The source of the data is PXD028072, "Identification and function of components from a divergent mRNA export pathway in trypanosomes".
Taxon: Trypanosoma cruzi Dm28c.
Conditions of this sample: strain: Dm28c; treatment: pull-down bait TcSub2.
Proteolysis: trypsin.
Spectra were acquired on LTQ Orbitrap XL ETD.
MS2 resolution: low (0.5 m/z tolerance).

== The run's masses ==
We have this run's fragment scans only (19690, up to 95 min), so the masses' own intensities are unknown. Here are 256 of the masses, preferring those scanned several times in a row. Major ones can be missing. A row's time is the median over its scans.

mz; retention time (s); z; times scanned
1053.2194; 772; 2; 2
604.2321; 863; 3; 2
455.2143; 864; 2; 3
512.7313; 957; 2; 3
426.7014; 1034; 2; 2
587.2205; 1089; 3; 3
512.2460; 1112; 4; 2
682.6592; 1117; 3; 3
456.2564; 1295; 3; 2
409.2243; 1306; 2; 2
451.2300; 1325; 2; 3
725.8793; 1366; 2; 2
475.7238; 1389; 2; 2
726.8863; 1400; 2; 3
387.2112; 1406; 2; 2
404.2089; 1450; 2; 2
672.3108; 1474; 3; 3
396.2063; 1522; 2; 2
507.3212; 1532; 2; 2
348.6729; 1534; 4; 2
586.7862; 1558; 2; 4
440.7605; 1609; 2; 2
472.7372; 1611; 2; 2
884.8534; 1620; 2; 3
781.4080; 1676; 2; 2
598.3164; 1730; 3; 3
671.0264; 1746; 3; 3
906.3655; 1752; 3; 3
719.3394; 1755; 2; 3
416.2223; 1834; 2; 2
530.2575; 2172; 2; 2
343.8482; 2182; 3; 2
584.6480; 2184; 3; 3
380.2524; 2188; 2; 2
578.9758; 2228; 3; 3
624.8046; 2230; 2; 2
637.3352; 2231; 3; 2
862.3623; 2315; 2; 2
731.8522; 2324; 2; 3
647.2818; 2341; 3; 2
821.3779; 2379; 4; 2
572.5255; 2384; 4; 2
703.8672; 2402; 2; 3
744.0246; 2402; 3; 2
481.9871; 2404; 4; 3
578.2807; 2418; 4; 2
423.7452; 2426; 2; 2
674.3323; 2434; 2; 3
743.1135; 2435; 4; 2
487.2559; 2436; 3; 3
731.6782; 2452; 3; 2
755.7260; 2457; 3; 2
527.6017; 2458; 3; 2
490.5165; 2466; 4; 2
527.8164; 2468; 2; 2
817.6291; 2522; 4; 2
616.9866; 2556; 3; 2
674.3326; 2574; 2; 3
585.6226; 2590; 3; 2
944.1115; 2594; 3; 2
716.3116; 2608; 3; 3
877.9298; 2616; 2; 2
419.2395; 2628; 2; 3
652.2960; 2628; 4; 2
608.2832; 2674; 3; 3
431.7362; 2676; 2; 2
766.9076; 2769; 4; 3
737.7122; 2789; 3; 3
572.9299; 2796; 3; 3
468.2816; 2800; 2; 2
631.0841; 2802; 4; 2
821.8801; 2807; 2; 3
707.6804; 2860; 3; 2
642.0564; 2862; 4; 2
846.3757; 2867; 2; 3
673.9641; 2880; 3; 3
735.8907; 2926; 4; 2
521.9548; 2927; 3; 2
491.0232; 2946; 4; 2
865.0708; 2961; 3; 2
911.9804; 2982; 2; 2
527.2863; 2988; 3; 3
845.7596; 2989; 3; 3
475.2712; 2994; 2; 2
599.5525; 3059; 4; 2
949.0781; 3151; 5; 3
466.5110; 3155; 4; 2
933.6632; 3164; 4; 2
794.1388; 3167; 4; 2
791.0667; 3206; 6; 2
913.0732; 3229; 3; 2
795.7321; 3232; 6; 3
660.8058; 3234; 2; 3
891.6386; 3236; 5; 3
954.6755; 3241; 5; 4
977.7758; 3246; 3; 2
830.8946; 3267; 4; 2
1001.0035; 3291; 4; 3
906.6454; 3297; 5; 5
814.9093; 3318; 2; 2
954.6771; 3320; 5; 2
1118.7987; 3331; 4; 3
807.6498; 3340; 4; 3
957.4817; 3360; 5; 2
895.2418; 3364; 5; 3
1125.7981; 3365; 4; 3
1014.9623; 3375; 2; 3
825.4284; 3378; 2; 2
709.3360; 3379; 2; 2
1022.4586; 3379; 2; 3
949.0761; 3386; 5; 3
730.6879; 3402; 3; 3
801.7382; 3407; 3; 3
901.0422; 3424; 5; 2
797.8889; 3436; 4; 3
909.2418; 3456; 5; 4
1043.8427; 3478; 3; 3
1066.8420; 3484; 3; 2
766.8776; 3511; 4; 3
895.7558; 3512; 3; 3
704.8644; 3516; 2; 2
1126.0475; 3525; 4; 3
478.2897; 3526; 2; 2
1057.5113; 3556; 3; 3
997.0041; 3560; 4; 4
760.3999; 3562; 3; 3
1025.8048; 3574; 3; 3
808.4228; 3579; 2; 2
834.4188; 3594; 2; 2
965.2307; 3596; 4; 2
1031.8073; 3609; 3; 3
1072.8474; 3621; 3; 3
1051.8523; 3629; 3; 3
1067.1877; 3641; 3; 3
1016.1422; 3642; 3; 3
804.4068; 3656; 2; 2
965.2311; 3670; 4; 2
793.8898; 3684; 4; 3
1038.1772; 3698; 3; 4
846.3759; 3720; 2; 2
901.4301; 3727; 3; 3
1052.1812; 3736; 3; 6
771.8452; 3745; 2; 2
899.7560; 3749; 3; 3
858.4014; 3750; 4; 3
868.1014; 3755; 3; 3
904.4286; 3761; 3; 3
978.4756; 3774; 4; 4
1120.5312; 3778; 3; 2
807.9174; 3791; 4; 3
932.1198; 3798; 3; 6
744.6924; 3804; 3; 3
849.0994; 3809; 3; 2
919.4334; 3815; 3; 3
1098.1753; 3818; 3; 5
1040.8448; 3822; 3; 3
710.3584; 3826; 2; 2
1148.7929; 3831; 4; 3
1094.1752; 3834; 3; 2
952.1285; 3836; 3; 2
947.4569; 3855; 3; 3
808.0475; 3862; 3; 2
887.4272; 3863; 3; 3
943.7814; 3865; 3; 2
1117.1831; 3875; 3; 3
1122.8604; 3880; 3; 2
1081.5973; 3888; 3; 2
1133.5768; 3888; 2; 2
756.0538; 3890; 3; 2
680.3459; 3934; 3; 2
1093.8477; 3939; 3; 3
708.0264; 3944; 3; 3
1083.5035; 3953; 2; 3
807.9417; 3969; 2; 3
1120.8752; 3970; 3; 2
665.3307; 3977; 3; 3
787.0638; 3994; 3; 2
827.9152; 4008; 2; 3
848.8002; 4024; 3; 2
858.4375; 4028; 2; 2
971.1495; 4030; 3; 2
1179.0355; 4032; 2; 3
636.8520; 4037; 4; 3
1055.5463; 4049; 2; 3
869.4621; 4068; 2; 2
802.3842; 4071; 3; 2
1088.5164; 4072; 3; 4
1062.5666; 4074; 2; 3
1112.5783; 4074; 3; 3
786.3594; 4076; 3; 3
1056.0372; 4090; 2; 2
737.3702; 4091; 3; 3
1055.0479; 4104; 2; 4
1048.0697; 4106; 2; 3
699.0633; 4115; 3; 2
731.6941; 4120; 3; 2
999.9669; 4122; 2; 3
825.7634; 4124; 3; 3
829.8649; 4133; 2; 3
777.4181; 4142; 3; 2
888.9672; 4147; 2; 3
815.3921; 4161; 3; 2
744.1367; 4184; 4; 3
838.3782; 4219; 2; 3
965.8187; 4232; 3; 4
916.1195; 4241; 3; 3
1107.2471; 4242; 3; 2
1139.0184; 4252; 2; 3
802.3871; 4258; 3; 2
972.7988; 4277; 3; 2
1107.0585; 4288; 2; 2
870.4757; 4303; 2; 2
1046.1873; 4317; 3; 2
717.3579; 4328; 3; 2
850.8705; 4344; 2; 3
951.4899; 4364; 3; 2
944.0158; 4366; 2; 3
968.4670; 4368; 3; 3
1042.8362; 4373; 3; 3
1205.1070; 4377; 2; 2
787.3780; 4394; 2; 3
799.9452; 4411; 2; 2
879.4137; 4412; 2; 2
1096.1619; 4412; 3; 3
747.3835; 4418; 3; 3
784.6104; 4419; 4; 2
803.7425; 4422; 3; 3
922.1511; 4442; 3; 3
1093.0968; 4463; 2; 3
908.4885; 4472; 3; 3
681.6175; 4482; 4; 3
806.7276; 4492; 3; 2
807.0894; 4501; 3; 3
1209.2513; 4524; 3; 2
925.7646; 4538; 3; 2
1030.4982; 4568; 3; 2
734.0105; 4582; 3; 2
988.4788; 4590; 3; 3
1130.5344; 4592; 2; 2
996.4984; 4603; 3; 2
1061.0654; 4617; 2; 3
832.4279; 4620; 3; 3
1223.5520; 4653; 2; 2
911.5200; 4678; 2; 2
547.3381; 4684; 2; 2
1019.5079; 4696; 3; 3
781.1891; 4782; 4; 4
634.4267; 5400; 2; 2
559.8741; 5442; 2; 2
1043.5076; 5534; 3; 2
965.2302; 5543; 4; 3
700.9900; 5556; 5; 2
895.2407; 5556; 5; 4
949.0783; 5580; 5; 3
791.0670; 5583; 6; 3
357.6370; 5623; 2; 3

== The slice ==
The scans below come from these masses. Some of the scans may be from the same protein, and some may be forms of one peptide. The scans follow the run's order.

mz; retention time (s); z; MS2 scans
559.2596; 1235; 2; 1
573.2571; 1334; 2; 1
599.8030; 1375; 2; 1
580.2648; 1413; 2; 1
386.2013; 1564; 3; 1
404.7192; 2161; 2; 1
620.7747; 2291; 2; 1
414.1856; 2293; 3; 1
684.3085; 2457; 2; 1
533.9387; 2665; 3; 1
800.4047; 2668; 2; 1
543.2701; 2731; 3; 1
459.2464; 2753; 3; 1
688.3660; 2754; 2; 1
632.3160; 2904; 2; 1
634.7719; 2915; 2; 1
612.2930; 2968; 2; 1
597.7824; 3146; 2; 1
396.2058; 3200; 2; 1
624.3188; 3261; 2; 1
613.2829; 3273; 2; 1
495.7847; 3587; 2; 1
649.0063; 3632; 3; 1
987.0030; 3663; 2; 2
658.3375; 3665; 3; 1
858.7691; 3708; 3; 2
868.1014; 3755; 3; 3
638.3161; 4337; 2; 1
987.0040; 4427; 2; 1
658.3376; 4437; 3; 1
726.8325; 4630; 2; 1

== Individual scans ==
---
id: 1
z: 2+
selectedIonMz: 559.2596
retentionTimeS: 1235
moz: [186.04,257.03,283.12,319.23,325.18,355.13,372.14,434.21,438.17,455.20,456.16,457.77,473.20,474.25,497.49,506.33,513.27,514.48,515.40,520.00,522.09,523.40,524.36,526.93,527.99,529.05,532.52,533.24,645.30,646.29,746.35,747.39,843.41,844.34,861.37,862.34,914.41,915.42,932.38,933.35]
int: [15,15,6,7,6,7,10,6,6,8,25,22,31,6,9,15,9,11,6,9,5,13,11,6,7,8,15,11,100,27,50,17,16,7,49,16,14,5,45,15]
Likeliest peptide: ANADTPNDATK (confidence 0.99)
What each peak is: b2 = 186.04 | b3 = 257.03 | y3 = 319.23 | b4-17 = 355.13 | b4 = 372.14 | y4 = 434.21 | b5-18 = 455.20 | b5-17 = 456.16 | y9-18^2 = 457.77 | b5 = 473.20 | b5 isotope = 474.25 | y6 = 645.30 | y6 isotope = 646.29 | y7 = 746.35 | y7 isotope = 747.39 | y8-18 = 843.41 | y8 = 861.37 | y8 isotope = 862.34 | y9-18 = 914.41 | y9 = 932.38 | y9 isotope = 933.35

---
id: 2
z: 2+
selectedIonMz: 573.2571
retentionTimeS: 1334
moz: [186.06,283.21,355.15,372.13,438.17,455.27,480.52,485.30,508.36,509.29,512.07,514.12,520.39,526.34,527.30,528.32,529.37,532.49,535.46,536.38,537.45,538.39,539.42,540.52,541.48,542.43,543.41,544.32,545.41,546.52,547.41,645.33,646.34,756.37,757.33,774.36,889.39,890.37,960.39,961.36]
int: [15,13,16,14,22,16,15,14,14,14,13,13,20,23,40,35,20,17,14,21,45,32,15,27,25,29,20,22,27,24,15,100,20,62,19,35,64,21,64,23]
Against scan 1, this peptide measures about 28.00 Da heavier. Shared peaks include that scan's b2, b4 and y6. Shifted by that mass: that scan's y7 to 774.36, y8 to 889.39, y9 to 960.39.
Likeliest peptide: ANADT[Formyl]PNDATK (confidence 0.85); alternatively another sequence or form (confidence 0.15)
What each peak is: b2 = 186.06 | b4-17 = 355.15 | b4 = 372.13 | y6 = 645.33 | y6 isotope = 646.34 | y7 = 774.36 | y8 = 889.39 | y8 isotope = 890.37 | y9 = 960.39 | y9 isotope = 961.36

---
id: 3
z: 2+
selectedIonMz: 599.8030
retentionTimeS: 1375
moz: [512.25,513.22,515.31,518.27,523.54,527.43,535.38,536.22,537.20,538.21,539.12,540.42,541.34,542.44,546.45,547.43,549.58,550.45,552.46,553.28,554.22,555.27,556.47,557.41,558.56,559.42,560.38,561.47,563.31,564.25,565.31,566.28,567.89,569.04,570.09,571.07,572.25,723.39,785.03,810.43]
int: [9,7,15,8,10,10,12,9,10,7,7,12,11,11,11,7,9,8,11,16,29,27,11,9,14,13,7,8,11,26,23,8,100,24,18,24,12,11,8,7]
Likeliest peptide: [Acetyl]-GGMTSHAAVVAR (confidence 0.25); alternatively another sequence or form (confidence 0.75)
What each peak is: y5 = 515.31 | y7 = 723.39 | y8 = 810.43

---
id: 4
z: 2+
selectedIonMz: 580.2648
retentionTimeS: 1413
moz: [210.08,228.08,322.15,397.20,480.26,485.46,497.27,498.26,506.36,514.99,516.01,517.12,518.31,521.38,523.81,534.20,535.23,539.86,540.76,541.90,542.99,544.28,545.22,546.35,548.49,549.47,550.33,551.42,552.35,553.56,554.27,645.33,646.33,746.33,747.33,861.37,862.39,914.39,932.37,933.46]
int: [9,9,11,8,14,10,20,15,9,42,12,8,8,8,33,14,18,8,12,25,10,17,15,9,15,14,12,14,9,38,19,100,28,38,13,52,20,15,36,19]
Relative to scan 1, the neutral mass is about 42.01 Da heavier. Recurring here: that scan's y6, y7, y8 and y9. Shifted by that mass: scan 1's b2 to 228.08.
Likeliest peptide: [Acetyl]-ANADTPNDATK (confidence 0.70); alternatively another sequence or form (confidence 0.30)
What each peak is: b2-18 = 210.08 | b2 = 228.08 | b4-17 = 397.20 | b5-18 = 497.27 | b5 or y10-18^2 = 514.99 | y10^2 = 523.81 | y6 = 645.33 | y6 isotope = 646.33 | y7 = 746.33 | y7 isotope = 747.33 | y8 = 861.37 | y8 isotope = 862.39 | y9-18 = 914.39 | y9 = 932.37 | y9 isotope = 933.46

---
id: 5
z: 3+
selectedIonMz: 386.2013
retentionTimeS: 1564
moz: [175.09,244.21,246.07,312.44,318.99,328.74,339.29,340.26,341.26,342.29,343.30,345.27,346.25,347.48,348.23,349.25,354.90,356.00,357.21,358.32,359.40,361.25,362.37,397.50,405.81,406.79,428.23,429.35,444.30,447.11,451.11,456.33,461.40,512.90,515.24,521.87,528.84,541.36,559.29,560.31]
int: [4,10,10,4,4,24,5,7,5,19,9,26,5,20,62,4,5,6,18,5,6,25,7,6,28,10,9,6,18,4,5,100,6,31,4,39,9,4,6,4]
Likeliest peptide: GGMTSHAAVVAR (confidence 0.99)
What each peak is: y1 = 175.09 | b3 or y2 = 246.07 | y3 = 345.27 | y10^3 or b8-18^2 = 348.23 | b8^2 = 357.21 | y8^2 = 405.81 | y4 = 444.30 | b10^2 or y9^2 = 456.33 | y10-18^2 = 512.90 | y5 = 515.24 | y10^2 = 521.87

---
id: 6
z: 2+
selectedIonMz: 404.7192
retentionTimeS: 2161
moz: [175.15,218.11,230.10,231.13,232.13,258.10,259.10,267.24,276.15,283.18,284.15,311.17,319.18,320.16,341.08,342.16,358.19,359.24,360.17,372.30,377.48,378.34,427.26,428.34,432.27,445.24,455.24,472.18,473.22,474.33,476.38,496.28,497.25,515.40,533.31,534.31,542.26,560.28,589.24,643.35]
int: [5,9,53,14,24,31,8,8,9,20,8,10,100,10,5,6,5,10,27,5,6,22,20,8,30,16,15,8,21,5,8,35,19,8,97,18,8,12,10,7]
Likeliest peptide: QFTLSGR (confidence 0.99)
What each peak is: y1 = 175.15 | y2 = 232.13 | b2-18 = 258.10 | y5^2 = 267.24 | b2 = 276.15 | y3 = 319.18 | b3-18 = 359.24 | b3-17 = 360.17 | y4 = 432.27 | b4-18 = 472.18 | b4-17 = 473.22 | b4-17 isotope = 474.33 | y5 = 533.31 | y5 isotope = 534.31 | b5-17 = 560.28

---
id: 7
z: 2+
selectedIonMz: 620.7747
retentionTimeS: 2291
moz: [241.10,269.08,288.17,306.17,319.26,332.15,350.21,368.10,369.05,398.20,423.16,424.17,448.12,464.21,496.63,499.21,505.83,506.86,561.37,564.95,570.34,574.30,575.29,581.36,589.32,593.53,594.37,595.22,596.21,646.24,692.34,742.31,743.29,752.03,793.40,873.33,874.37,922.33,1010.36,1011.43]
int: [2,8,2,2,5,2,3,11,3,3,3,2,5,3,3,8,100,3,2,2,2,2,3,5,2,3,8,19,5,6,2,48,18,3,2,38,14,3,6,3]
Likeliest peptide: TEHMFFEGSR (confidence 0.99)
What each peak is: y3 = 319.26 | b3-18 = 350.21 | b3 = 368.10 | b3 isotope = 369.05 | y4 = 448.12 | b4 = 499.21 | y8^2 = 505.83 | y5 = 595.22 | y5 isotope = 596.21 | b5 = 646.24 | y6 = 742.31 | y6 isotope = 743.29 | b6 = 793.40 | y7 = 873.33 | y7 isotope = 874.37 | b7 = 922.33 | y8 = 1010.36 | y8 isotope = 1011.43

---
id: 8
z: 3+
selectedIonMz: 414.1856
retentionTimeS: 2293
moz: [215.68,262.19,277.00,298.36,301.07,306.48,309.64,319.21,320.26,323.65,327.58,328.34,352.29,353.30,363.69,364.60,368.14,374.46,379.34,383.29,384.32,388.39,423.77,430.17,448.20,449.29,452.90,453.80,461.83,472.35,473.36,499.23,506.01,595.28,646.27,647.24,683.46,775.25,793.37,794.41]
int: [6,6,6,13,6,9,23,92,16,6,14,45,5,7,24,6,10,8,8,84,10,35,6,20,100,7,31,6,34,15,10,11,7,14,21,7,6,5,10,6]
The same neutral mass as scan 7, in a different charge state and at about the same time. Recurring here: that scan's b3, b4, b5, b6, y3, y4, y5 and y8^2.
Likeliest peptide: TEHMFFEGSR (confidence 0.99)
What each peak is: y2 = 262.19 | y5^2 = 298.36 | y3-18 = 301.07 | y3 = 319.21 | b5^2 = 323.65 | b3 = 368.14 | b6-18^2 = 388.39 | y4-18 = 430.17 | y4 = 448.20 | y4 isotope = 449.29 | b7-18^2 = 452.90 | b7^2 = 461.83 | b4 = 499.23 | y8^2 = 506.01 | y5 = 595.28 | b5 = 646.27 | b5 isotope = 647.24 | b6-18 = 775.25 | b6 = 793.37 | b6 isotope = 794.41

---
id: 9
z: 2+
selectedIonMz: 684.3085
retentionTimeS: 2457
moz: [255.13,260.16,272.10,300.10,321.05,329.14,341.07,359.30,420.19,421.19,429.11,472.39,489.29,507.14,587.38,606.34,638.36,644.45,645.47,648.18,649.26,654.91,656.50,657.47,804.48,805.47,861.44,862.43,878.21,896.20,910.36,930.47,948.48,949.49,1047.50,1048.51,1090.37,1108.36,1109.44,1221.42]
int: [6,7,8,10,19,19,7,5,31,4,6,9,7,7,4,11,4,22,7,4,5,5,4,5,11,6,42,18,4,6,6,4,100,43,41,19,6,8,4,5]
Likeliest peptide: C[Carbamidomethyl]C[Carbamidomethyl]VSGC[Carbamidomethyl]GDLVIK (confidence 0.99)
What each peak is: y2 = 260.16 | b2 = 321.05 | y3 = 359.30 | b3 = 420.19 | b3 isotope = 421.19 | y4 = 472.39 | b4-18 = 489.29 | b4 = 507.14 | y5 = 587.38 | y6 = 644.45 | y6 isotope = 645.47 | y7 = 804.48 | y7 isotope = 805.47 | y8 = 861.44 | y8 isotope = 862.43 | b8-18 = 878.21 | b8 = 896.20 | y9-18 = 930.47 | y9 = 948.48 | y9 isotope = 949.49 | y10 = 1047.50 | y10 isotope = 1048.51 | b10-18 = 1090.37 | b10 = 1108.36 | b10 isotope = 1109.44 | b11 = 1221.42

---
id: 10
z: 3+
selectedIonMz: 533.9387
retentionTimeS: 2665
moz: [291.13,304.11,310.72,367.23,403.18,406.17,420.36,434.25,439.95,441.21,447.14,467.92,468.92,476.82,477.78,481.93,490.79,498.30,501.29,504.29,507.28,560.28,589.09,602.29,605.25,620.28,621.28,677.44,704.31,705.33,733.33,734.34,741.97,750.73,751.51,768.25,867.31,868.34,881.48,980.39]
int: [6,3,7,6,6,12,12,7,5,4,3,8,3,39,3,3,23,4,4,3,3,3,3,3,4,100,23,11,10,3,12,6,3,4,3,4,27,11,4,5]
Likeliest peptide: VFREGDYITLDGSK (confidence 0.99)
What each peak is: y3 = 291.13 | y6^2 = 310.72 | y7^2 = 367.23 | b3 = 403.18 | y4 = 406.17 | b7^2 = 434.25 | b8^2 = 490.79 | a4 = 504.29 | y6-18 = 602.29 | y6 = 620.28 | y6 isotope = 621.28 | y12^2 = 677.44 | b6 = 704.31 | b6 isotope = 705.33 | y7 = 733.33 | y7 isotope = 734.34 | y13^2 = 750.73 | b7 = 867.31 | b7 isotope = 868.34 | b8 = 980.39

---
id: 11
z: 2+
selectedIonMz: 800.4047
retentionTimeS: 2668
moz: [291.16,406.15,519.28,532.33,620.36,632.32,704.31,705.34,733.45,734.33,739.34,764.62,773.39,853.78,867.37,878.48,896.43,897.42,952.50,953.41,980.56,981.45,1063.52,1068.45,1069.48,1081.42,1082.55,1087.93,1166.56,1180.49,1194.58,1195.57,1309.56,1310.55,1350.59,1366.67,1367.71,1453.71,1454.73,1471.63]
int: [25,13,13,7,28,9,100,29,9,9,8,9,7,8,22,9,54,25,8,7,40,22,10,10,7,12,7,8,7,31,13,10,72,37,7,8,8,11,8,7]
Same neutral mass as scan 10, in a different charge state and at about the same time. The peaks in common include scan 10's b6, b7, b8, y3, y4, y6 and y7.
Likeliest peptide: VFREGDYITLDGSK (confidence 0.99)
What each peak is: y3 = 291.16 | y4 = 406.15 | y5 = 519.28 | b4 = 532.33 | y6 = 620.36 | b6 = 704.31 | b6 isotope = 705.34 | y7 = 733.45 | b7 = 867.37 | y8-18 = 878.48 | y8 = 896.43 | y8 isotope = 897.42 | a8 = 952.50 | b8 = 980.56 | b8 isotope = 981.45 | b9-18 = 1063.52 | y10 = 1068.45 | y10 isotope = 1069.48 | b9 = 1081.42 | b9 isotope = 1082.55 | a10 = 1166.56 | y11-17 = 1180.49 | b10 = 1194.58 | b10 isotope = 1195.57 | b11 = 1309.56 | b11 isotope = 1310.55 | b12 = 1366.67 | b12 isotope = 1367.71 | b13 = 1453.71 | b13 isotope = 1454.73

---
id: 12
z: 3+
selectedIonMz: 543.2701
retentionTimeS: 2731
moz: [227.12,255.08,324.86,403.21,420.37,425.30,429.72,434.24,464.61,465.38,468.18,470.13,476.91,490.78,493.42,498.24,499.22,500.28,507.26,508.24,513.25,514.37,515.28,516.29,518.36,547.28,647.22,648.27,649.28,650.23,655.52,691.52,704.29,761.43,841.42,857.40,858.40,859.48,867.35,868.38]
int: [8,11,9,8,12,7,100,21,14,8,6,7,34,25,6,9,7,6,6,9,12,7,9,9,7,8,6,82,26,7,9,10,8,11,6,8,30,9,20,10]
Against scan 11, the neutral mass is about 27.99 Da heavier. Shared peaks include that scan's b6 and b7. Shifted by that mass: scan 11's y4 to 434.24, y5 to 547.28, y6 to 648.27, y7 to 761.43.
Likeliest peptide: VFREGDYITLDGS[Formyl]K (confidence 0.85); alternatively another sequence or form (confidence 0.15)
What each peak is: y6^2 = 324.86 | b3 = 403.21 | b7-18^2 = 425.30 | y4 = 434.24 | b8^2 = 490.78 | b4-17 = 515.28 | y5 = 547.28 | y6 = 648.27 | y6 isotope = 649.28 | b11^2 = 655.52 | y12^2 = 691.52 | b6 = 704.29 | y7 = 761.43 | b7 = 867.35 | b7 isotope = 868.38

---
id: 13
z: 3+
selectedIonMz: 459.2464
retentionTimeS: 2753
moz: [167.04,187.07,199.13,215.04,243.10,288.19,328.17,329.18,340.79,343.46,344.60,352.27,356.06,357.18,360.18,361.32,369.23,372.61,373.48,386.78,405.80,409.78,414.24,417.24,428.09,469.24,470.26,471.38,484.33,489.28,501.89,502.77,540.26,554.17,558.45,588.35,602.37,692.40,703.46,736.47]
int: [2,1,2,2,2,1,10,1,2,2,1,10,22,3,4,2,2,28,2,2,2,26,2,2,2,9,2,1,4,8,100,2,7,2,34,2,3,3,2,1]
Likeliest peptide: EMILADTLEGRK (confidence 0.99)
What each peak is: b6-18^2 = 328.17 | y6^2 = 352.27 | b3-18 = 356.06 | b3-18 isotope = 357.18 | y3 = 360.18 | y10^3 = 372.61 | y7^2 = 409.78 | b4-18 = 469.24 | b4-18 isotope = 470.26 | y4 = 489.28 | y9^2 = 501.89 | b5-18 = 540.26 | y10^2 = 558.45 | y5 = 602.37 | y6 = 703.46

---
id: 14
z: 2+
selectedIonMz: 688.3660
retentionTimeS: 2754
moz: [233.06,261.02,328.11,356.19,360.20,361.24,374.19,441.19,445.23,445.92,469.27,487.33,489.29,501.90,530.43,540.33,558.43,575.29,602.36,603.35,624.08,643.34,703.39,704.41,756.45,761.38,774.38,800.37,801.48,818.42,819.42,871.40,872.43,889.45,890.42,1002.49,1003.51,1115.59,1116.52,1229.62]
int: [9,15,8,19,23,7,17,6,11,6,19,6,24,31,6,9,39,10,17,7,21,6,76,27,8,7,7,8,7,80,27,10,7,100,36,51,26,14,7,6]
Same neutral mass as scan 13, in a different charge state and at about the same time. Recurring here: scan 13's y3, y4, y5, y6, y9^2 and y10^2.
Likeliest peptide: EMILADTLEGRK (confidence 0.99)
What each peak is: a2 = 233.06 | b2 = 261.02 | b3-18 = 356.19 | y3 = 360.20 | y3 isotope = 361.24 | b3 = 374.19 | y8^2 = 445.23 | b4-18 = 469.27 | b4 = 487.33 | y4 = 489.29 | y9^2 = 501.90 | a5 = 530.43 | b5-18 = 540.33 | y10^2 = 558.43 | y5 = 602.36 | y5 isotope = 603.35 | y11^2 = 624.08 | y6 = 703.39 | y6 isotope = 704.41 | b7-18 = 756.45 | b7 = 774.38 | y7-18 = 800.37 | y7 = 818.42 | y7 isotope = 819.42 | y8-18 = 871.40 | y8 = 889.45 | y8 isotope = 890.42 | y9 = 1002.49 | y9 isotope = 1003.51 | y10 = 1115.59 | y10 isotope = 1116.52

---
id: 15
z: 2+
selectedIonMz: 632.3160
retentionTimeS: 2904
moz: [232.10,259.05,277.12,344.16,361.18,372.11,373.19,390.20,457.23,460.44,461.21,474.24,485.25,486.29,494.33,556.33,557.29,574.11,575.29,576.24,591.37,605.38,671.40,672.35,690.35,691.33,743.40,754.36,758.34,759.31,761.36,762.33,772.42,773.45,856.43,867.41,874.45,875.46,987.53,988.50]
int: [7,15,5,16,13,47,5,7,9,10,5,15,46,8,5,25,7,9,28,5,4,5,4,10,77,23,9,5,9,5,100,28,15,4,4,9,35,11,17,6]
Likeliest peptide: EM[Oxidation]ILADTLEGR (confidence 0.99)
What each peak is: y2 = 232.10 | b2-18 = 259.05 | b2 = 277.12 | y3-17 = 344.16 | y3 = 361.18 | b3-18 = 372.11 | b3-18 isotope = 373.19 | b3 = 390.20 | y4-17 = 457.23 | y4 = 474.24 | b4-18 = 485.25 | b4-18 isotope = 486.29 | y9^2 = 494.33 | b5-18 = 556.33 | y5 = 575.29 | y5 isotope = 576.24 | b6-18 = 671.40 | y6-18 = 672.35 | y6 = 690.35 | y6 isotope = 691.33 | y7-18 = 743.40 | y7 = 761.36 | y7 isotope = 762.33 | b7-18 = 772.42 | b7-18 isotope = 773.45 | y8-18 = 856.43 | y8 = 874.45 | y8 isotope = 875.46 | y9 = 987.53 | y9 isotope = 988.50

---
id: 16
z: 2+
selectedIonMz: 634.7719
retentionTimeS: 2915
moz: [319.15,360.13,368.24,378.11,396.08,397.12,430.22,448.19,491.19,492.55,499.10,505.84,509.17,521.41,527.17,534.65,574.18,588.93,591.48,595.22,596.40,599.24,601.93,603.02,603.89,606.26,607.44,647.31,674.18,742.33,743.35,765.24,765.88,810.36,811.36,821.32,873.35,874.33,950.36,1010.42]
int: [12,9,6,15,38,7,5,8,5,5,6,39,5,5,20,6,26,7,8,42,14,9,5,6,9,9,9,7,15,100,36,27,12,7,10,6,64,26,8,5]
Against scan 8, this peptide measures about 27.99 Da heavier. Shared peaks include scan 8's y3, y4, y5 and y8^2. Moved by the same mass: that scan's b3 to 396.08, b4 to 527.17, b5 to 674.18, b6 to 821.32.
Likeliest peptide: [Formyl]-TEHMFFEGSR (confidence 0.60); alternatively T[Formyl]EHMFFEGSR (confidence 0.25)
What each peak is (best match): y3 = 319.15 | a3 = 368.24 | b3-18 = 378.11 | b3 = 396.08 | b3 isotope = 397.12 | y4-18 = 430.22 | y4 = 448.19 | a4 = 499.10 | y8^2 = 505.84 | b4-18 = 509.17 | b4 = 527.17 | y5 = 595.22 | y5 isotope = 596.40 | b5 = 674.18 | y6 = 742.33 | y6 isotope = 743.35 | b6 = 821.32 | y7 = 873.35 | y7 isotope = 874.33 | b7 = 950.36 | y8 = 1010.42

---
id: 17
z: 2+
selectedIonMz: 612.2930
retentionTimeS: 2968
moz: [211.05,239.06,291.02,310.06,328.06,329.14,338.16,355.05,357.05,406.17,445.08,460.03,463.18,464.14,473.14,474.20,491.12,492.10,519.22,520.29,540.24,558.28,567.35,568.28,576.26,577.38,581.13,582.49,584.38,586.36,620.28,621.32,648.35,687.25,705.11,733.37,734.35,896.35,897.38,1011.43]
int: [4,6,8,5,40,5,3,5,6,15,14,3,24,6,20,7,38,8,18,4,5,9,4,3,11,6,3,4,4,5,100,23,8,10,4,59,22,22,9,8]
Against scan 10, the neutral mass is about 376.22 Da lighter. The peaks in common include scan 10's y3, y4, y6 and y7. Moved by the same mass: that scan's b6 to 328.06 (b3 here), b7 to 491.12 (b4 here).
Likeliest peptide: [Delta:H(2)C(2)]-EGDYITLDGSK (confidence 0.85); alternatively another sequence or form (confidence 0.15)
What each peak is: y3 = 291.02 | b3-18 = 310.06 | b3 = 328.06 | y4 = 406.17 | a4 = 463.18 | b4-18 = 473.14 | b4-18 isotope = 474.20 | b4 = 491.12 | b4 isotope = 492.10 | y5 = 519.22 | y5 isotope = 520.29 | a5 = 576.26 | y6 = 620.28 | y6 isotope = 621.32 | b6-18 = 687.25 | b6 = 705.11 | y7 = 733.37 | y7 isotope = 734.35 | y8 = 896.35 | y8 isotope = 897.38 | y9 = 1011.43

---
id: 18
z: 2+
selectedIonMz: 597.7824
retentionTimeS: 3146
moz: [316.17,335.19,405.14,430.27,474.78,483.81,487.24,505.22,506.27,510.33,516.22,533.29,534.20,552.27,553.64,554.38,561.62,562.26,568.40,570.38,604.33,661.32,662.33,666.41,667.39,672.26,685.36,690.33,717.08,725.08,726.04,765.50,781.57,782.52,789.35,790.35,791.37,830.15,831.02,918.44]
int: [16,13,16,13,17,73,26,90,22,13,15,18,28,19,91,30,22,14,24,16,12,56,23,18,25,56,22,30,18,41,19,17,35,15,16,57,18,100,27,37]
Likeliest peptide: [Acetyl]-SFGAEGVGLC[Carbamidomethyl]R (confidence 0.65); alternatively another sequence or form (confidence 0.35)
What each peak is: b3-18 = 316.17 | y2 = 335.19 | b4 = 405.14 | y3-18 = 430.27 | y4-18 = 487.24 | y4 = 505.22 | y4 isotope = 506.27 | b5-18 = 516.22 | y10^2 = 533.29 | b5 = 534.20 | y5 = 604.33 | y6 = 661.32 | y6 isotope = 662.33 | b7-18 = 672.26 | b7 = 690.33 | y7 = 790.35 | y7 isotope = 791.37 | y9 = 918.44

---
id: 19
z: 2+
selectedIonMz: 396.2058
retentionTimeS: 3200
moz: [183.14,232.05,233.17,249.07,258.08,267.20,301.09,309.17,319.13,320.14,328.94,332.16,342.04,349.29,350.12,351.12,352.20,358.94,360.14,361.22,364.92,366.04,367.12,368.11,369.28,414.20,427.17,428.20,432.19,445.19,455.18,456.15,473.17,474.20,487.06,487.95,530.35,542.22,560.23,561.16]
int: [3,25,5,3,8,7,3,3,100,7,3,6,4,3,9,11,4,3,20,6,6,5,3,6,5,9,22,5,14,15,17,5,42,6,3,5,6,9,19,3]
Compared with scan 6, this peptide measures about 17.03 Da lighter. Shared peaks include scan 6's y2, y3 and y4.
Likeliest peptide: [Gln->pyro-Glu]-QFTLSGR (confidence 0.95)
What each peak is: y2 = 232.05 | y5-18^2 = 258.08 | y3-18 = 301.09 | y3 = 319.13 | a3 = 332.16 | b3-18 = 342.04 | b3 = 360.14 | b3 isotope = 361.22 | y4-18 = 414.20 | y4 = 432.19 | a4 = 445.19 | b4-18 = 455.18 | b4 = 473.17 | b4 isotope = 474.20 | b5-18 = 542.22 | b5 = 560.23 | b5 isotope = 561.16

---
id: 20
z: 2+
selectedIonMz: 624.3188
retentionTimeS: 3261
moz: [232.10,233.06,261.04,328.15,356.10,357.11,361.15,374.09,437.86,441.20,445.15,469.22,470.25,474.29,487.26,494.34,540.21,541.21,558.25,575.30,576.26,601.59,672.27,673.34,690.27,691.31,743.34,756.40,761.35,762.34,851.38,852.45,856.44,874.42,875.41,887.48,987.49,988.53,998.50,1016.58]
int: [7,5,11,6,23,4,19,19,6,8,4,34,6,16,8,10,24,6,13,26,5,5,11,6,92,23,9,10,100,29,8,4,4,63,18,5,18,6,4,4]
Compared with scan 15, the neutral mass is about 15.99 Da lighter. Shared peaks include scan 15's y3, y4, y5, y6, y7, y8, y9 and y9^2. Moved by the same mass: scan 15's b2 to 261.04, b3 to 374.09.
Likeliest peptide: EMILADTLEGR (confidence 0.99)
What each peak is: y2 = 232.10 | b2 = 261.04 | b3-18 = 356.10 | y3 = 361.15 | b3 = 374.09 | y8^2 = 437.86 | b4-18 = 469.22 | y4 = 474.29 | b4 = 487.26 | y9^2 = 494.34 | b5-18 = 540.21 | b5-18 isotope = 541.21 | b5 = 558.25 | y5 = 575.30 | y5 isotope = 576.26 | y6-18 = 672.27 | y6 = 690.27 | y6 isotope = 691.31 | y7-18 = 743.34 | b7-18 = 756.40 | y7 = 761.35 | y7 isotope = 762.34 | y8-18 = 856.44 | y8 = 874.42 | y8 isotope = 875.41 | b8 = 887.48 | y9 = 987.49 | b9-18 = 998.50 | b9 = 1016.58

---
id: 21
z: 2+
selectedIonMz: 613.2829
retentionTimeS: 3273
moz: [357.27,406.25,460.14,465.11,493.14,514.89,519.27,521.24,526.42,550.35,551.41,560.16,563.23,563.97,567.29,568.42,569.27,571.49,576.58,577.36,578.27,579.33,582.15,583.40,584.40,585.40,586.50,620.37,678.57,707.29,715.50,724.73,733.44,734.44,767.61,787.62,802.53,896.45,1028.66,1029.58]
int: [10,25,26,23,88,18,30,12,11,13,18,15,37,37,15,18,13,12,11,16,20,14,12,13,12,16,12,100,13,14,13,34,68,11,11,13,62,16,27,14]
Relative to scan 17, the neutral mass is about 1.98 Da heavier. Recurring here: scan 17's y4, y5, y6, y7 and y8.
Likeliest peptide: [Formyl]-EGDYITLDGSK (confidence 0.85); alternatively another sequence or form (confidence 0.15)
What each peak is: y4 = 406.25 | a4 = 465.11 | b4 = 493.14 | y5 = 519.27 | a5 = 578.27 | y6 = 620.37 | b6 = 707.29 | y7 = 733.44 | y7 isotope = 734.44 | y8 = 896.45

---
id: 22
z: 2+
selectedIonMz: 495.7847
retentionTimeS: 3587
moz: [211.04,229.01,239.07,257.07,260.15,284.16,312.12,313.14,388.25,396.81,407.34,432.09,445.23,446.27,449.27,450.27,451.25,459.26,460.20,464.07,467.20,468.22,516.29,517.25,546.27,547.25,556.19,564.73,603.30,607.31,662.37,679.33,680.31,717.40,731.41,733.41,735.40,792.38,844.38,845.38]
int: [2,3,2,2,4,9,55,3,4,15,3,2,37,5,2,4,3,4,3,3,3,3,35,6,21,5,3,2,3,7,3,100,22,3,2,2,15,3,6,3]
Likeliest peptide: [Formyl]-GLIYAGQLK (confidence 0.90)
What each peak is: y2 = 260.15 | a3 = 284.16 | b3 = 312.12 | y3 = 388.25 | y7^2 = 396.81 | y4 = 445.23 | y4 isotope = 446.27 | y5 = 516.29 | y5 isotope = 517.25 | b5 = 546.27 | b5 isotope = 547.25 | b6 = 603.30 | y6-17 = 662.37 | y6 = 679.33 | y6 isotope = 680.31 | b7 = 731.41 | y7 = 792.38 | b8 = 844.38 | b8 isotope = 845.38

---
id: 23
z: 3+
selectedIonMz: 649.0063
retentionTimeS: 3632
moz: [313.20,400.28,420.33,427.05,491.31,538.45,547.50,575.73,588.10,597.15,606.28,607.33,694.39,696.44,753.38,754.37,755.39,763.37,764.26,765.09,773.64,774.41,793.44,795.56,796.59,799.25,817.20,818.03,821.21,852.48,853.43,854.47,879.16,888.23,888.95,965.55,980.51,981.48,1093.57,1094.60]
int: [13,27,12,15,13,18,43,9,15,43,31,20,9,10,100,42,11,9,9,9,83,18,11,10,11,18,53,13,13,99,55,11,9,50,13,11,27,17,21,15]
Likeliest peptide: GLAASPGAAVGQIVFDADSAK (confidence 0.99)
What each peak is: b4 = 313.20 | b5 = 400.28 | y4 = 420.33 | b11^2 or y8^2 = 427.05 | y5 = 491.31 | b13-18^2 or y10-18^2 = 538.45 | y10^2 or b13^2 = 547.50 | y11^2 = 575.73 | b14-18^2 = 588.10 | b14^2 = 597.15 | y6 = 606.28 | b9 = 696.44 | y7 = 753.38 | y7 isotope = 754.37 | b17^2 = 763.37 | y16^2 = 773.64 | b10 = 795.56 | y17^2 = 817.20 | b18^2 = 821.21 | y19-18^2 = 879.16 | y19^2 = 888.23 | y9 = 965.55 | b12 = 980.51 | b12 isotope = 981.48 | y10 or b13 = 1093.57

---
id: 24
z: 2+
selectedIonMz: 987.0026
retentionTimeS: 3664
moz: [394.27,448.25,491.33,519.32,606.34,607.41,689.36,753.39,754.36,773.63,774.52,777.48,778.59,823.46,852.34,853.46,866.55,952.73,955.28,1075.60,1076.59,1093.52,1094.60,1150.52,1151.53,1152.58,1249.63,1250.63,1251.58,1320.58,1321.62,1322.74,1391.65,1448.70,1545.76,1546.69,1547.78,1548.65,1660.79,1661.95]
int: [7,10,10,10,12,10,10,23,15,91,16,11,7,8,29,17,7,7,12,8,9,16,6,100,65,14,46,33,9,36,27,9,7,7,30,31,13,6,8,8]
Against scan 23, the neutral mass is about 27.99 Da heavier. Recurring here: scan 23's y5, y6, y7 and y16^2. Shifted by that mass: scan 23's b10 to 823.46.
Likeliest peptide: GLAAS[Formyl]PGAAVGQIVFDADSAK (confidence 0.85); alternatively another sequence or form (confidence 0.15)
What each peak is: y5 = 491.33 | y6 = 606.34 | y7 = 753.39 | y7 isotope = 754.36 | y16^2 = 773.63 | b10 = 823.46 | y8 = 852.34 | y8 isotope = 853.46 | y18^2 = 866.55 | y10-18 = 1075.60 | y10-17 = 1076.59 | y10 = 1093.52 | y10 isotope = 1094.60 | y11 = 1150.52 | y11 isotope = 1151.53 | y12 = 1249.63 | y12 isotope = 1250.63 | y13 = 1320.58 | y13 isotope = 1321.62 | y14 = 1391.65 | y15 = 1448.70 | y16 = 1545.76 | y16 isotope = 1546.69 | y17 = 1660.79 | y17 isotope = 1661.95

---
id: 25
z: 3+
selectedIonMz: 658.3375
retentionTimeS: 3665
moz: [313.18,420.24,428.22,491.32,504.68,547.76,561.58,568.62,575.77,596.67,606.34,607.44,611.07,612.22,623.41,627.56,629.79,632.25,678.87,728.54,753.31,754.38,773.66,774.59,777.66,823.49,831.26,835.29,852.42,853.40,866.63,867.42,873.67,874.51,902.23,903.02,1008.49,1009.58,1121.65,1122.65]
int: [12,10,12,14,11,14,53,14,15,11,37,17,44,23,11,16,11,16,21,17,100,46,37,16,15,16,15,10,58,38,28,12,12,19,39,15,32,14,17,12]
The same neutral mass as scan 24, in a different charge state and at about the same time. Recurring here: scan 24's b10, y5, y6, y7, y8, y16^2 and y18^2.
Likeliest peptide: GLAAS[Formyl]PGAAVGQIVFDADSAK (confidence 0.80); alternatively [Formyl]-GLAASPGAAVGQIVFDADSAK (confidence 0.05)
What each peak is (best match): b4 = 313.18 | y4 = 420.24 | b5 = 428.22 | y5 = 491.32 | b12^2 = 504.68 | y10^2 = 547.76 | b13^2 = 561.58 | y11^2 = 575.77 | y6 = 606.34 | y6 isotope = 607.44 | b14^2 = 611.07 | y7 = 753.31 | y7 isotope = 754.38 | y16^2 = 773.66 | b17^2 = 777.66 | b10 = 823.49 | y17^2 = 831.26 | y8 = 852.42 | y8 isotope = 853.40 | y18^2 = 866.63 | y19^2 = 902.23 | b12 = 1008.49 | b12 isotope = 1009.58 | b13 = 1121.65 | b13 isotope = 1122.65

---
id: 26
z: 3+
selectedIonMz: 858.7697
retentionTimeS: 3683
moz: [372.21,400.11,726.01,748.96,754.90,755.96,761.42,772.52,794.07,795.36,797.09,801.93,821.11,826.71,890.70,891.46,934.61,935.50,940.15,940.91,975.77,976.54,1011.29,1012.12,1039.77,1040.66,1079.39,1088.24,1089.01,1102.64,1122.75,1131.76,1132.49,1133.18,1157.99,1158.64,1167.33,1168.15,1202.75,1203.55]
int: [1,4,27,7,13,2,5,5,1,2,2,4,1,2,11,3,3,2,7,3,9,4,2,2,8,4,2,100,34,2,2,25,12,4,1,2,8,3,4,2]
Relative to scan 23, the neutral mass is about 629.29 Da heavier. The peaks in common include scan 23's b5. Moved by the same mass, divided by the ion's charge: scan 23's y11^2 to 890.70 (y16^2 here), y16^2 to 1088.24 (y21^2 here), y17^2 to 1131.76 (y22^2 here), y19^2 to 1202.75 (y24^2 here).
Likeliest peptide: GLAASPGAAVGQIVFDADSAKEWSAR (confidence 0.90)
What each peak is: b5 = 400.11 | y21^3 = 726.01 | y16^2 = 890.70 | y8 = 934.61 | y8 isotope = 935.50 | y17^2 = 940.15 | y18^2 = 975.77 | y19^2 = 1011.29 | y20^2 = 1039.77 | y21^2 = 1088.24 | y22^2 = 1131.76 | y23^2 = 1167.33 | y24^2 = 1202.75

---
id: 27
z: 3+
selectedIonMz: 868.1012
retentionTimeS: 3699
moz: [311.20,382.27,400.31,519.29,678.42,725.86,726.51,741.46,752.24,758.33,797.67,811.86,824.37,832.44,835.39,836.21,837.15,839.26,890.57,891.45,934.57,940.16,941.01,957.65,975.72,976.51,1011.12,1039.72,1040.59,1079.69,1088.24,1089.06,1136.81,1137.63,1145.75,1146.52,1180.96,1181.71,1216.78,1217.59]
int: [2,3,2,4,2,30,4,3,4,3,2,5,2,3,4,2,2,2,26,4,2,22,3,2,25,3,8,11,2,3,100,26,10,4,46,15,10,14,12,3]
Compared with scan 26, this peptide measures about 27.99 Da heavier. The peaks in common include that scan's y8, y16^2, y17^2, y18^2, y19^2, y20^2, y21^2 and y21^3. Shifted by that mass, divided by the ion's charge: that scan's y22^2 to 1145.75, y23^2 to 1180.96, y24^2 to 1216.78.
Likeliest peptide: GLAAS[Formyl]PGAAVGQIVFDADSAKEWSAR (confidence 0.85); alternatively another sequence or form (confidence 0.15)
What each peak is: y4 = 519.29 | y21^3 = 725.86 | y13^2 = 741.46 | y16^2 = 890.57 | y8 = 934.57 | y17^2 = 940.16 | y18^2 = 975.72 | y19^2 = 1011.12 | y20^2 = 1039.72 | y21^2 = 1088.24 | y22-18^2 = 1136.81 | y22^2 = 1145.75 | y23^2 = 1180.96 | y24^2 = 1216.78

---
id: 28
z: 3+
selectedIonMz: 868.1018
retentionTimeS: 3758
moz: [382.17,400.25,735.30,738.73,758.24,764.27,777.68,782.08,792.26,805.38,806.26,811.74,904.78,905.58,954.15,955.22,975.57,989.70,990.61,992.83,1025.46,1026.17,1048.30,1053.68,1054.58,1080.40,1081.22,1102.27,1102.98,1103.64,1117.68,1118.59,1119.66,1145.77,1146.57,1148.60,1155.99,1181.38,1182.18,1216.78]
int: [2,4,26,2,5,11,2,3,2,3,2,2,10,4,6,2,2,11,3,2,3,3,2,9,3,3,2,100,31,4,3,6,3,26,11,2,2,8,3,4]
Likeliest peptide: GLAASPGAAVGQIVFDADS[Formyl]AKEWSAR (confidence 0.20); alternatively GLAASPGAAVGQIVFDADSAKEWS[Formyl]AR (confidence 0.15); alternatively another sequence or form (confidence 0.65)
What each peak is (best match): b5-18 = 382.17 | b5 = 400.25 | y21^3 = 735.30 | y22^3 = 764.27 | y16^2 = 904.78 | y17^2 = 954.15 | y18^2 = 989.70 | y20^2 = 1053.68 | y21^2 = 1102.27 | y22^2 = 1145.77 | y10 = 1148.60 | y23^2 = 1181.38 | y24^2 = 1216.78

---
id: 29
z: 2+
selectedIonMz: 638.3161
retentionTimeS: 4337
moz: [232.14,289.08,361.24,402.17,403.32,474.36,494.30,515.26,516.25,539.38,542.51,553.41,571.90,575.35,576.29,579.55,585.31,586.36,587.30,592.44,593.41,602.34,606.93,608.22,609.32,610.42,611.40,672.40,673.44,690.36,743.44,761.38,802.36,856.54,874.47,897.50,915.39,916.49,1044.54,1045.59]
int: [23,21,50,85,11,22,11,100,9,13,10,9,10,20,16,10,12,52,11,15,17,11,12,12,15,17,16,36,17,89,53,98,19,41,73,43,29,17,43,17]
Relative to scan 20, this peptide measures about 27.99 Da heavier. The peaks in common include that scan's y2, y3, y4, y5, y6, y7, y8 and y9^2. Shifted by that mass: scan 20's b2 to 289.08, b3 to 402.17, b4 to 515.26, b5 to 586.36, b8 to 915.39.
Likeliest peptide: [Formyl]-EMILADTLEGR (confidence 0.90)
What each peak is: y2 = 232.14 | b2 = 289.08 | y3 = 361.24 | b3 = 402.17 | b3 isotope = 403.32 | y4 = 474.36 | y9^2 = 494.30 | b4 = 515.26 | b4 isotope = 516.25 | y5 = 575.35 | b5 = 586.36 | b5 isotope = 587.30 | y6 = 690.36 | y7 = 761.38 | b7 = 802.36 | y8 = 874.47 | b8-18 = 897.50 | b8 = 915.39 | b8 isotope = 916.49 | b9 = 1044.54 | b9 isotope = 1045.59

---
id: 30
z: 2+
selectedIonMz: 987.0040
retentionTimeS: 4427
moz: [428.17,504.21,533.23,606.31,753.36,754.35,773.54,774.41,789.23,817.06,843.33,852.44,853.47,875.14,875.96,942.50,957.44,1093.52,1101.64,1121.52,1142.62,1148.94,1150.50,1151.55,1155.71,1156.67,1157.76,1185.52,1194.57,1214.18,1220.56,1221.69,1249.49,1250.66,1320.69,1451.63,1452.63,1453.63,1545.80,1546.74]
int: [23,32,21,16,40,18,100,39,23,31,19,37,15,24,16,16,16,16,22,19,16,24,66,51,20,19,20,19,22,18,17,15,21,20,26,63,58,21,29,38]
Likeliest peptide: [Formyl]-GLAASPGAAVGQIVFDADSAK (confidence 0.35); alternatively another sequence or form (confidence 0.65)
What each peak is: b5 = 428.17 | y6 = 606.31 | y7 = 753.36 | y7 isotope = 754.35 | y16^2 = 773.54 | y17^2 = 817.06 | y8 = 852.44 | y8 isotope = 853.47 | y10 = 1093.52 | b13 = 1121.52 | y11 = 1150.50 | y11 isotope = 1151.55 | b14 = 1220.56 | b14 isotope = 1221.69 | y13 = 1320.69 | y16 = 1545.80

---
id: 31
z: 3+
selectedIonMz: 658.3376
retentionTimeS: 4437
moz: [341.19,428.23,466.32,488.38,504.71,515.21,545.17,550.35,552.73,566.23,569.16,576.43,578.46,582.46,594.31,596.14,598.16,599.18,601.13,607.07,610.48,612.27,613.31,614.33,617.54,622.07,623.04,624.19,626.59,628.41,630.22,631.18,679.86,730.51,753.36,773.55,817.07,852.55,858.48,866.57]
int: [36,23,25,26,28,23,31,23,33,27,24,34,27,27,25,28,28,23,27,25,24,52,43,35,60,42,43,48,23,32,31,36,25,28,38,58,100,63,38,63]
Likeliest peptide: [Formyl]-GLAASPGAAVGQIVFDADSAK (confidence 0.40); alternatively another sequence or form (confidence 0.60)
What each peak is: b4 = 341.19 | b5 = 428.23 | b12^2 = 504.71 | b7 = 582.46 | y7 = 753.36 | y16^2 = 773.55 | y17^2 = 817.07 | y8 or y18^2 = 852.55

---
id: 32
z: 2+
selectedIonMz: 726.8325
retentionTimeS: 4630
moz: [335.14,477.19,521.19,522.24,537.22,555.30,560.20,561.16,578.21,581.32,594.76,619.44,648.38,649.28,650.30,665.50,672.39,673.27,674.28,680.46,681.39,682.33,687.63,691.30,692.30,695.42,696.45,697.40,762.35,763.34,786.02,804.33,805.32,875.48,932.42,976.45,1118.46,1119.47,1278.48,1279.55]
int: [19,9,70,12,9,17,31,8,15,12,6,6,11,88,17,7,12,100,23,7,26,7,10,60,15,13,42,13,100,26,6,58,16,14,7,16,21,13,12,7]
Likeliest peptide: [Formyl]-GDFETILQWC[Carbamidomethyl]R (confidence 0.85); alternatively another sequence or form (confidence 0.15)
What each peak is: y2 = 335.14 | b4 = 477.19 | y3 = 521.19 | y3 isotope = 522.24 | b5-18 = 560.20 | b5-18 isotope = 561.16 | b5 = 578.21 | y4 = 649.28 | y4 isotope = 650.30 | b6-18 = 673.27 | b6-18 isotope = 674.28 | b6 = 691.30 | b6 isotope = 692.30 | y5 = 762.35 | y5 isotope = 763.34 | b7 = 804.33 | b7 isotope = 805.32 | y6 = 875.48 | b8 = 932.42 | y7 = 976.45 | b9 = 1118.46 | b9 isotope = 1119.47 | b10 = 1278.48 | b10 isotope = 1279.55

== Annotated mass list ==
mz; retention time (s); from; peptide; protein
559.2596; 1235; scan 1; ANADTPNDATK; ppdk2
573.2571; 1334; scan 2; ANADT[Formyl]PNDATK; ppdk2
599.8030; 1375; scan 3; [Acetyl]-GGMTSHAAVVAR (only a guess); ppdk2, if the peptide is right
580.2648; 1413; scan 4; [Acetyl]-ANADTPNDATK (uncertain); ppdk2, if the peptide is right
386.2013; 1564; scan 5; GGMTSHAAVVAR; ppdk2
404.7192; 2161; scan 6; QFTLSGR; ppdk2
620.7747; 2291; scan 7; TEHMFFEGSR; ppdk2
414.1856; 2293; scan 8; TEHMFFEGSR; ppdk2
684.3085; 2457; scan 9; C[Carbamidomethyl]C[Carbamidomethyl]VSGC[Carbamidomethyl]GDLVIK; ppdk2
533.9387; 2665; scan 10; VFREGDYITLDGSK; ppdk2
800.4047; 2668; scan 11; VFREGDYITLDGSK; ppdk2
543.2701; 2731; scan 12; VFREGDYITLDGS[Formyl]K; ppdk2
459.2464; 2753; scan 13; EMILADTLEGRK; ppdk2
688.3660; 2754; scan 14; EMILADTLEGRK; ppdk2
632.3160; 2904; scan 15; EM[Oxidation]ILADTLEGR; ppdk2
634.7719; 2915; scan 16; [Formyl]-TEHMFFEGSR (site uncertain); ppdk2
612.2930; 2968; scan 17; [Delta:H(2)C(2)]-EGDYITLDGSK; ppdk2
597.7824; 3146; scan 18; [Acetyl]-SFGAEGVGLC[Carbamidomethyl]R (uncertain); ppdk2, if the peptide is right
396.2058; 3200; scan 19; [Gln->pyro-Glu]-QFTLSGR; ppdk2
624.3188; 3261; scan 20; EMILADTLEGR; ppdk2
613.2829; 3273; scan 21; [Formyl]-EGDYITLDGSK; ppdk2
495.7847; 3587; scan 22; [Formyl]-GLIYAGQLK; ppdk2
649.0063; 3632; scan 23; GLAASPGAAVGQIVFDADSAK; ppdk2
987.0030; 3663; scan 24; GLAAS[Formyl]PGAAVGQIVFDADSAK; ppdk2
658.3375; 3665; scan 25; GLAAS[Formyl]PGAAVGQIVFDADSAK (site uncertain); ppdk2
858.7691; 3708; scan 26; GLAASPGAAVGQIVFDADSAKEWSAR; ppdk2
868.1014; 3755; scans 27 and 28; GLAAS[Formyl]PGAAVGQIVFDADSAKEWSAR; ppdk2
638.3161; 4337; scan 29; [Formyl]-EMILADTLEGR; ppdk2
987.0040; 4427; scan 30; [Formyl]-GLAASPGAAVGQIVFDADSAK (only a guess); ppdk2, if the peptide is right
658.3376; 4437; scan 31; [Formyl]-GLAASPGAAVGQIVFDADSAK (only a guess); ppdk2, if the peptide is right
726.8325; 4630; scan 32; [Formyl]-GDFETILQWC[Carbamidomethyl]R; ppdk2

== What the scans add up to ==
- Scans 1, 2, 5, 6, 7, 8, 9, 10, 11, 12, 13, 14, 15, 16, 17, 19, 20, 21, 22, 23, 24, 25, 26, 27, 29 and 32: 13 peptides of Pyruvate, phosphate dikinase (ppdk2, Q9GN79). These scans cover residues 423-448, 478-489, 494-505, 508-537, 545-555, 564-574, 588-597 and 603-614 of its 913 residues. Scans 3, 4, 18, 28, 30 and 31 may belong here too.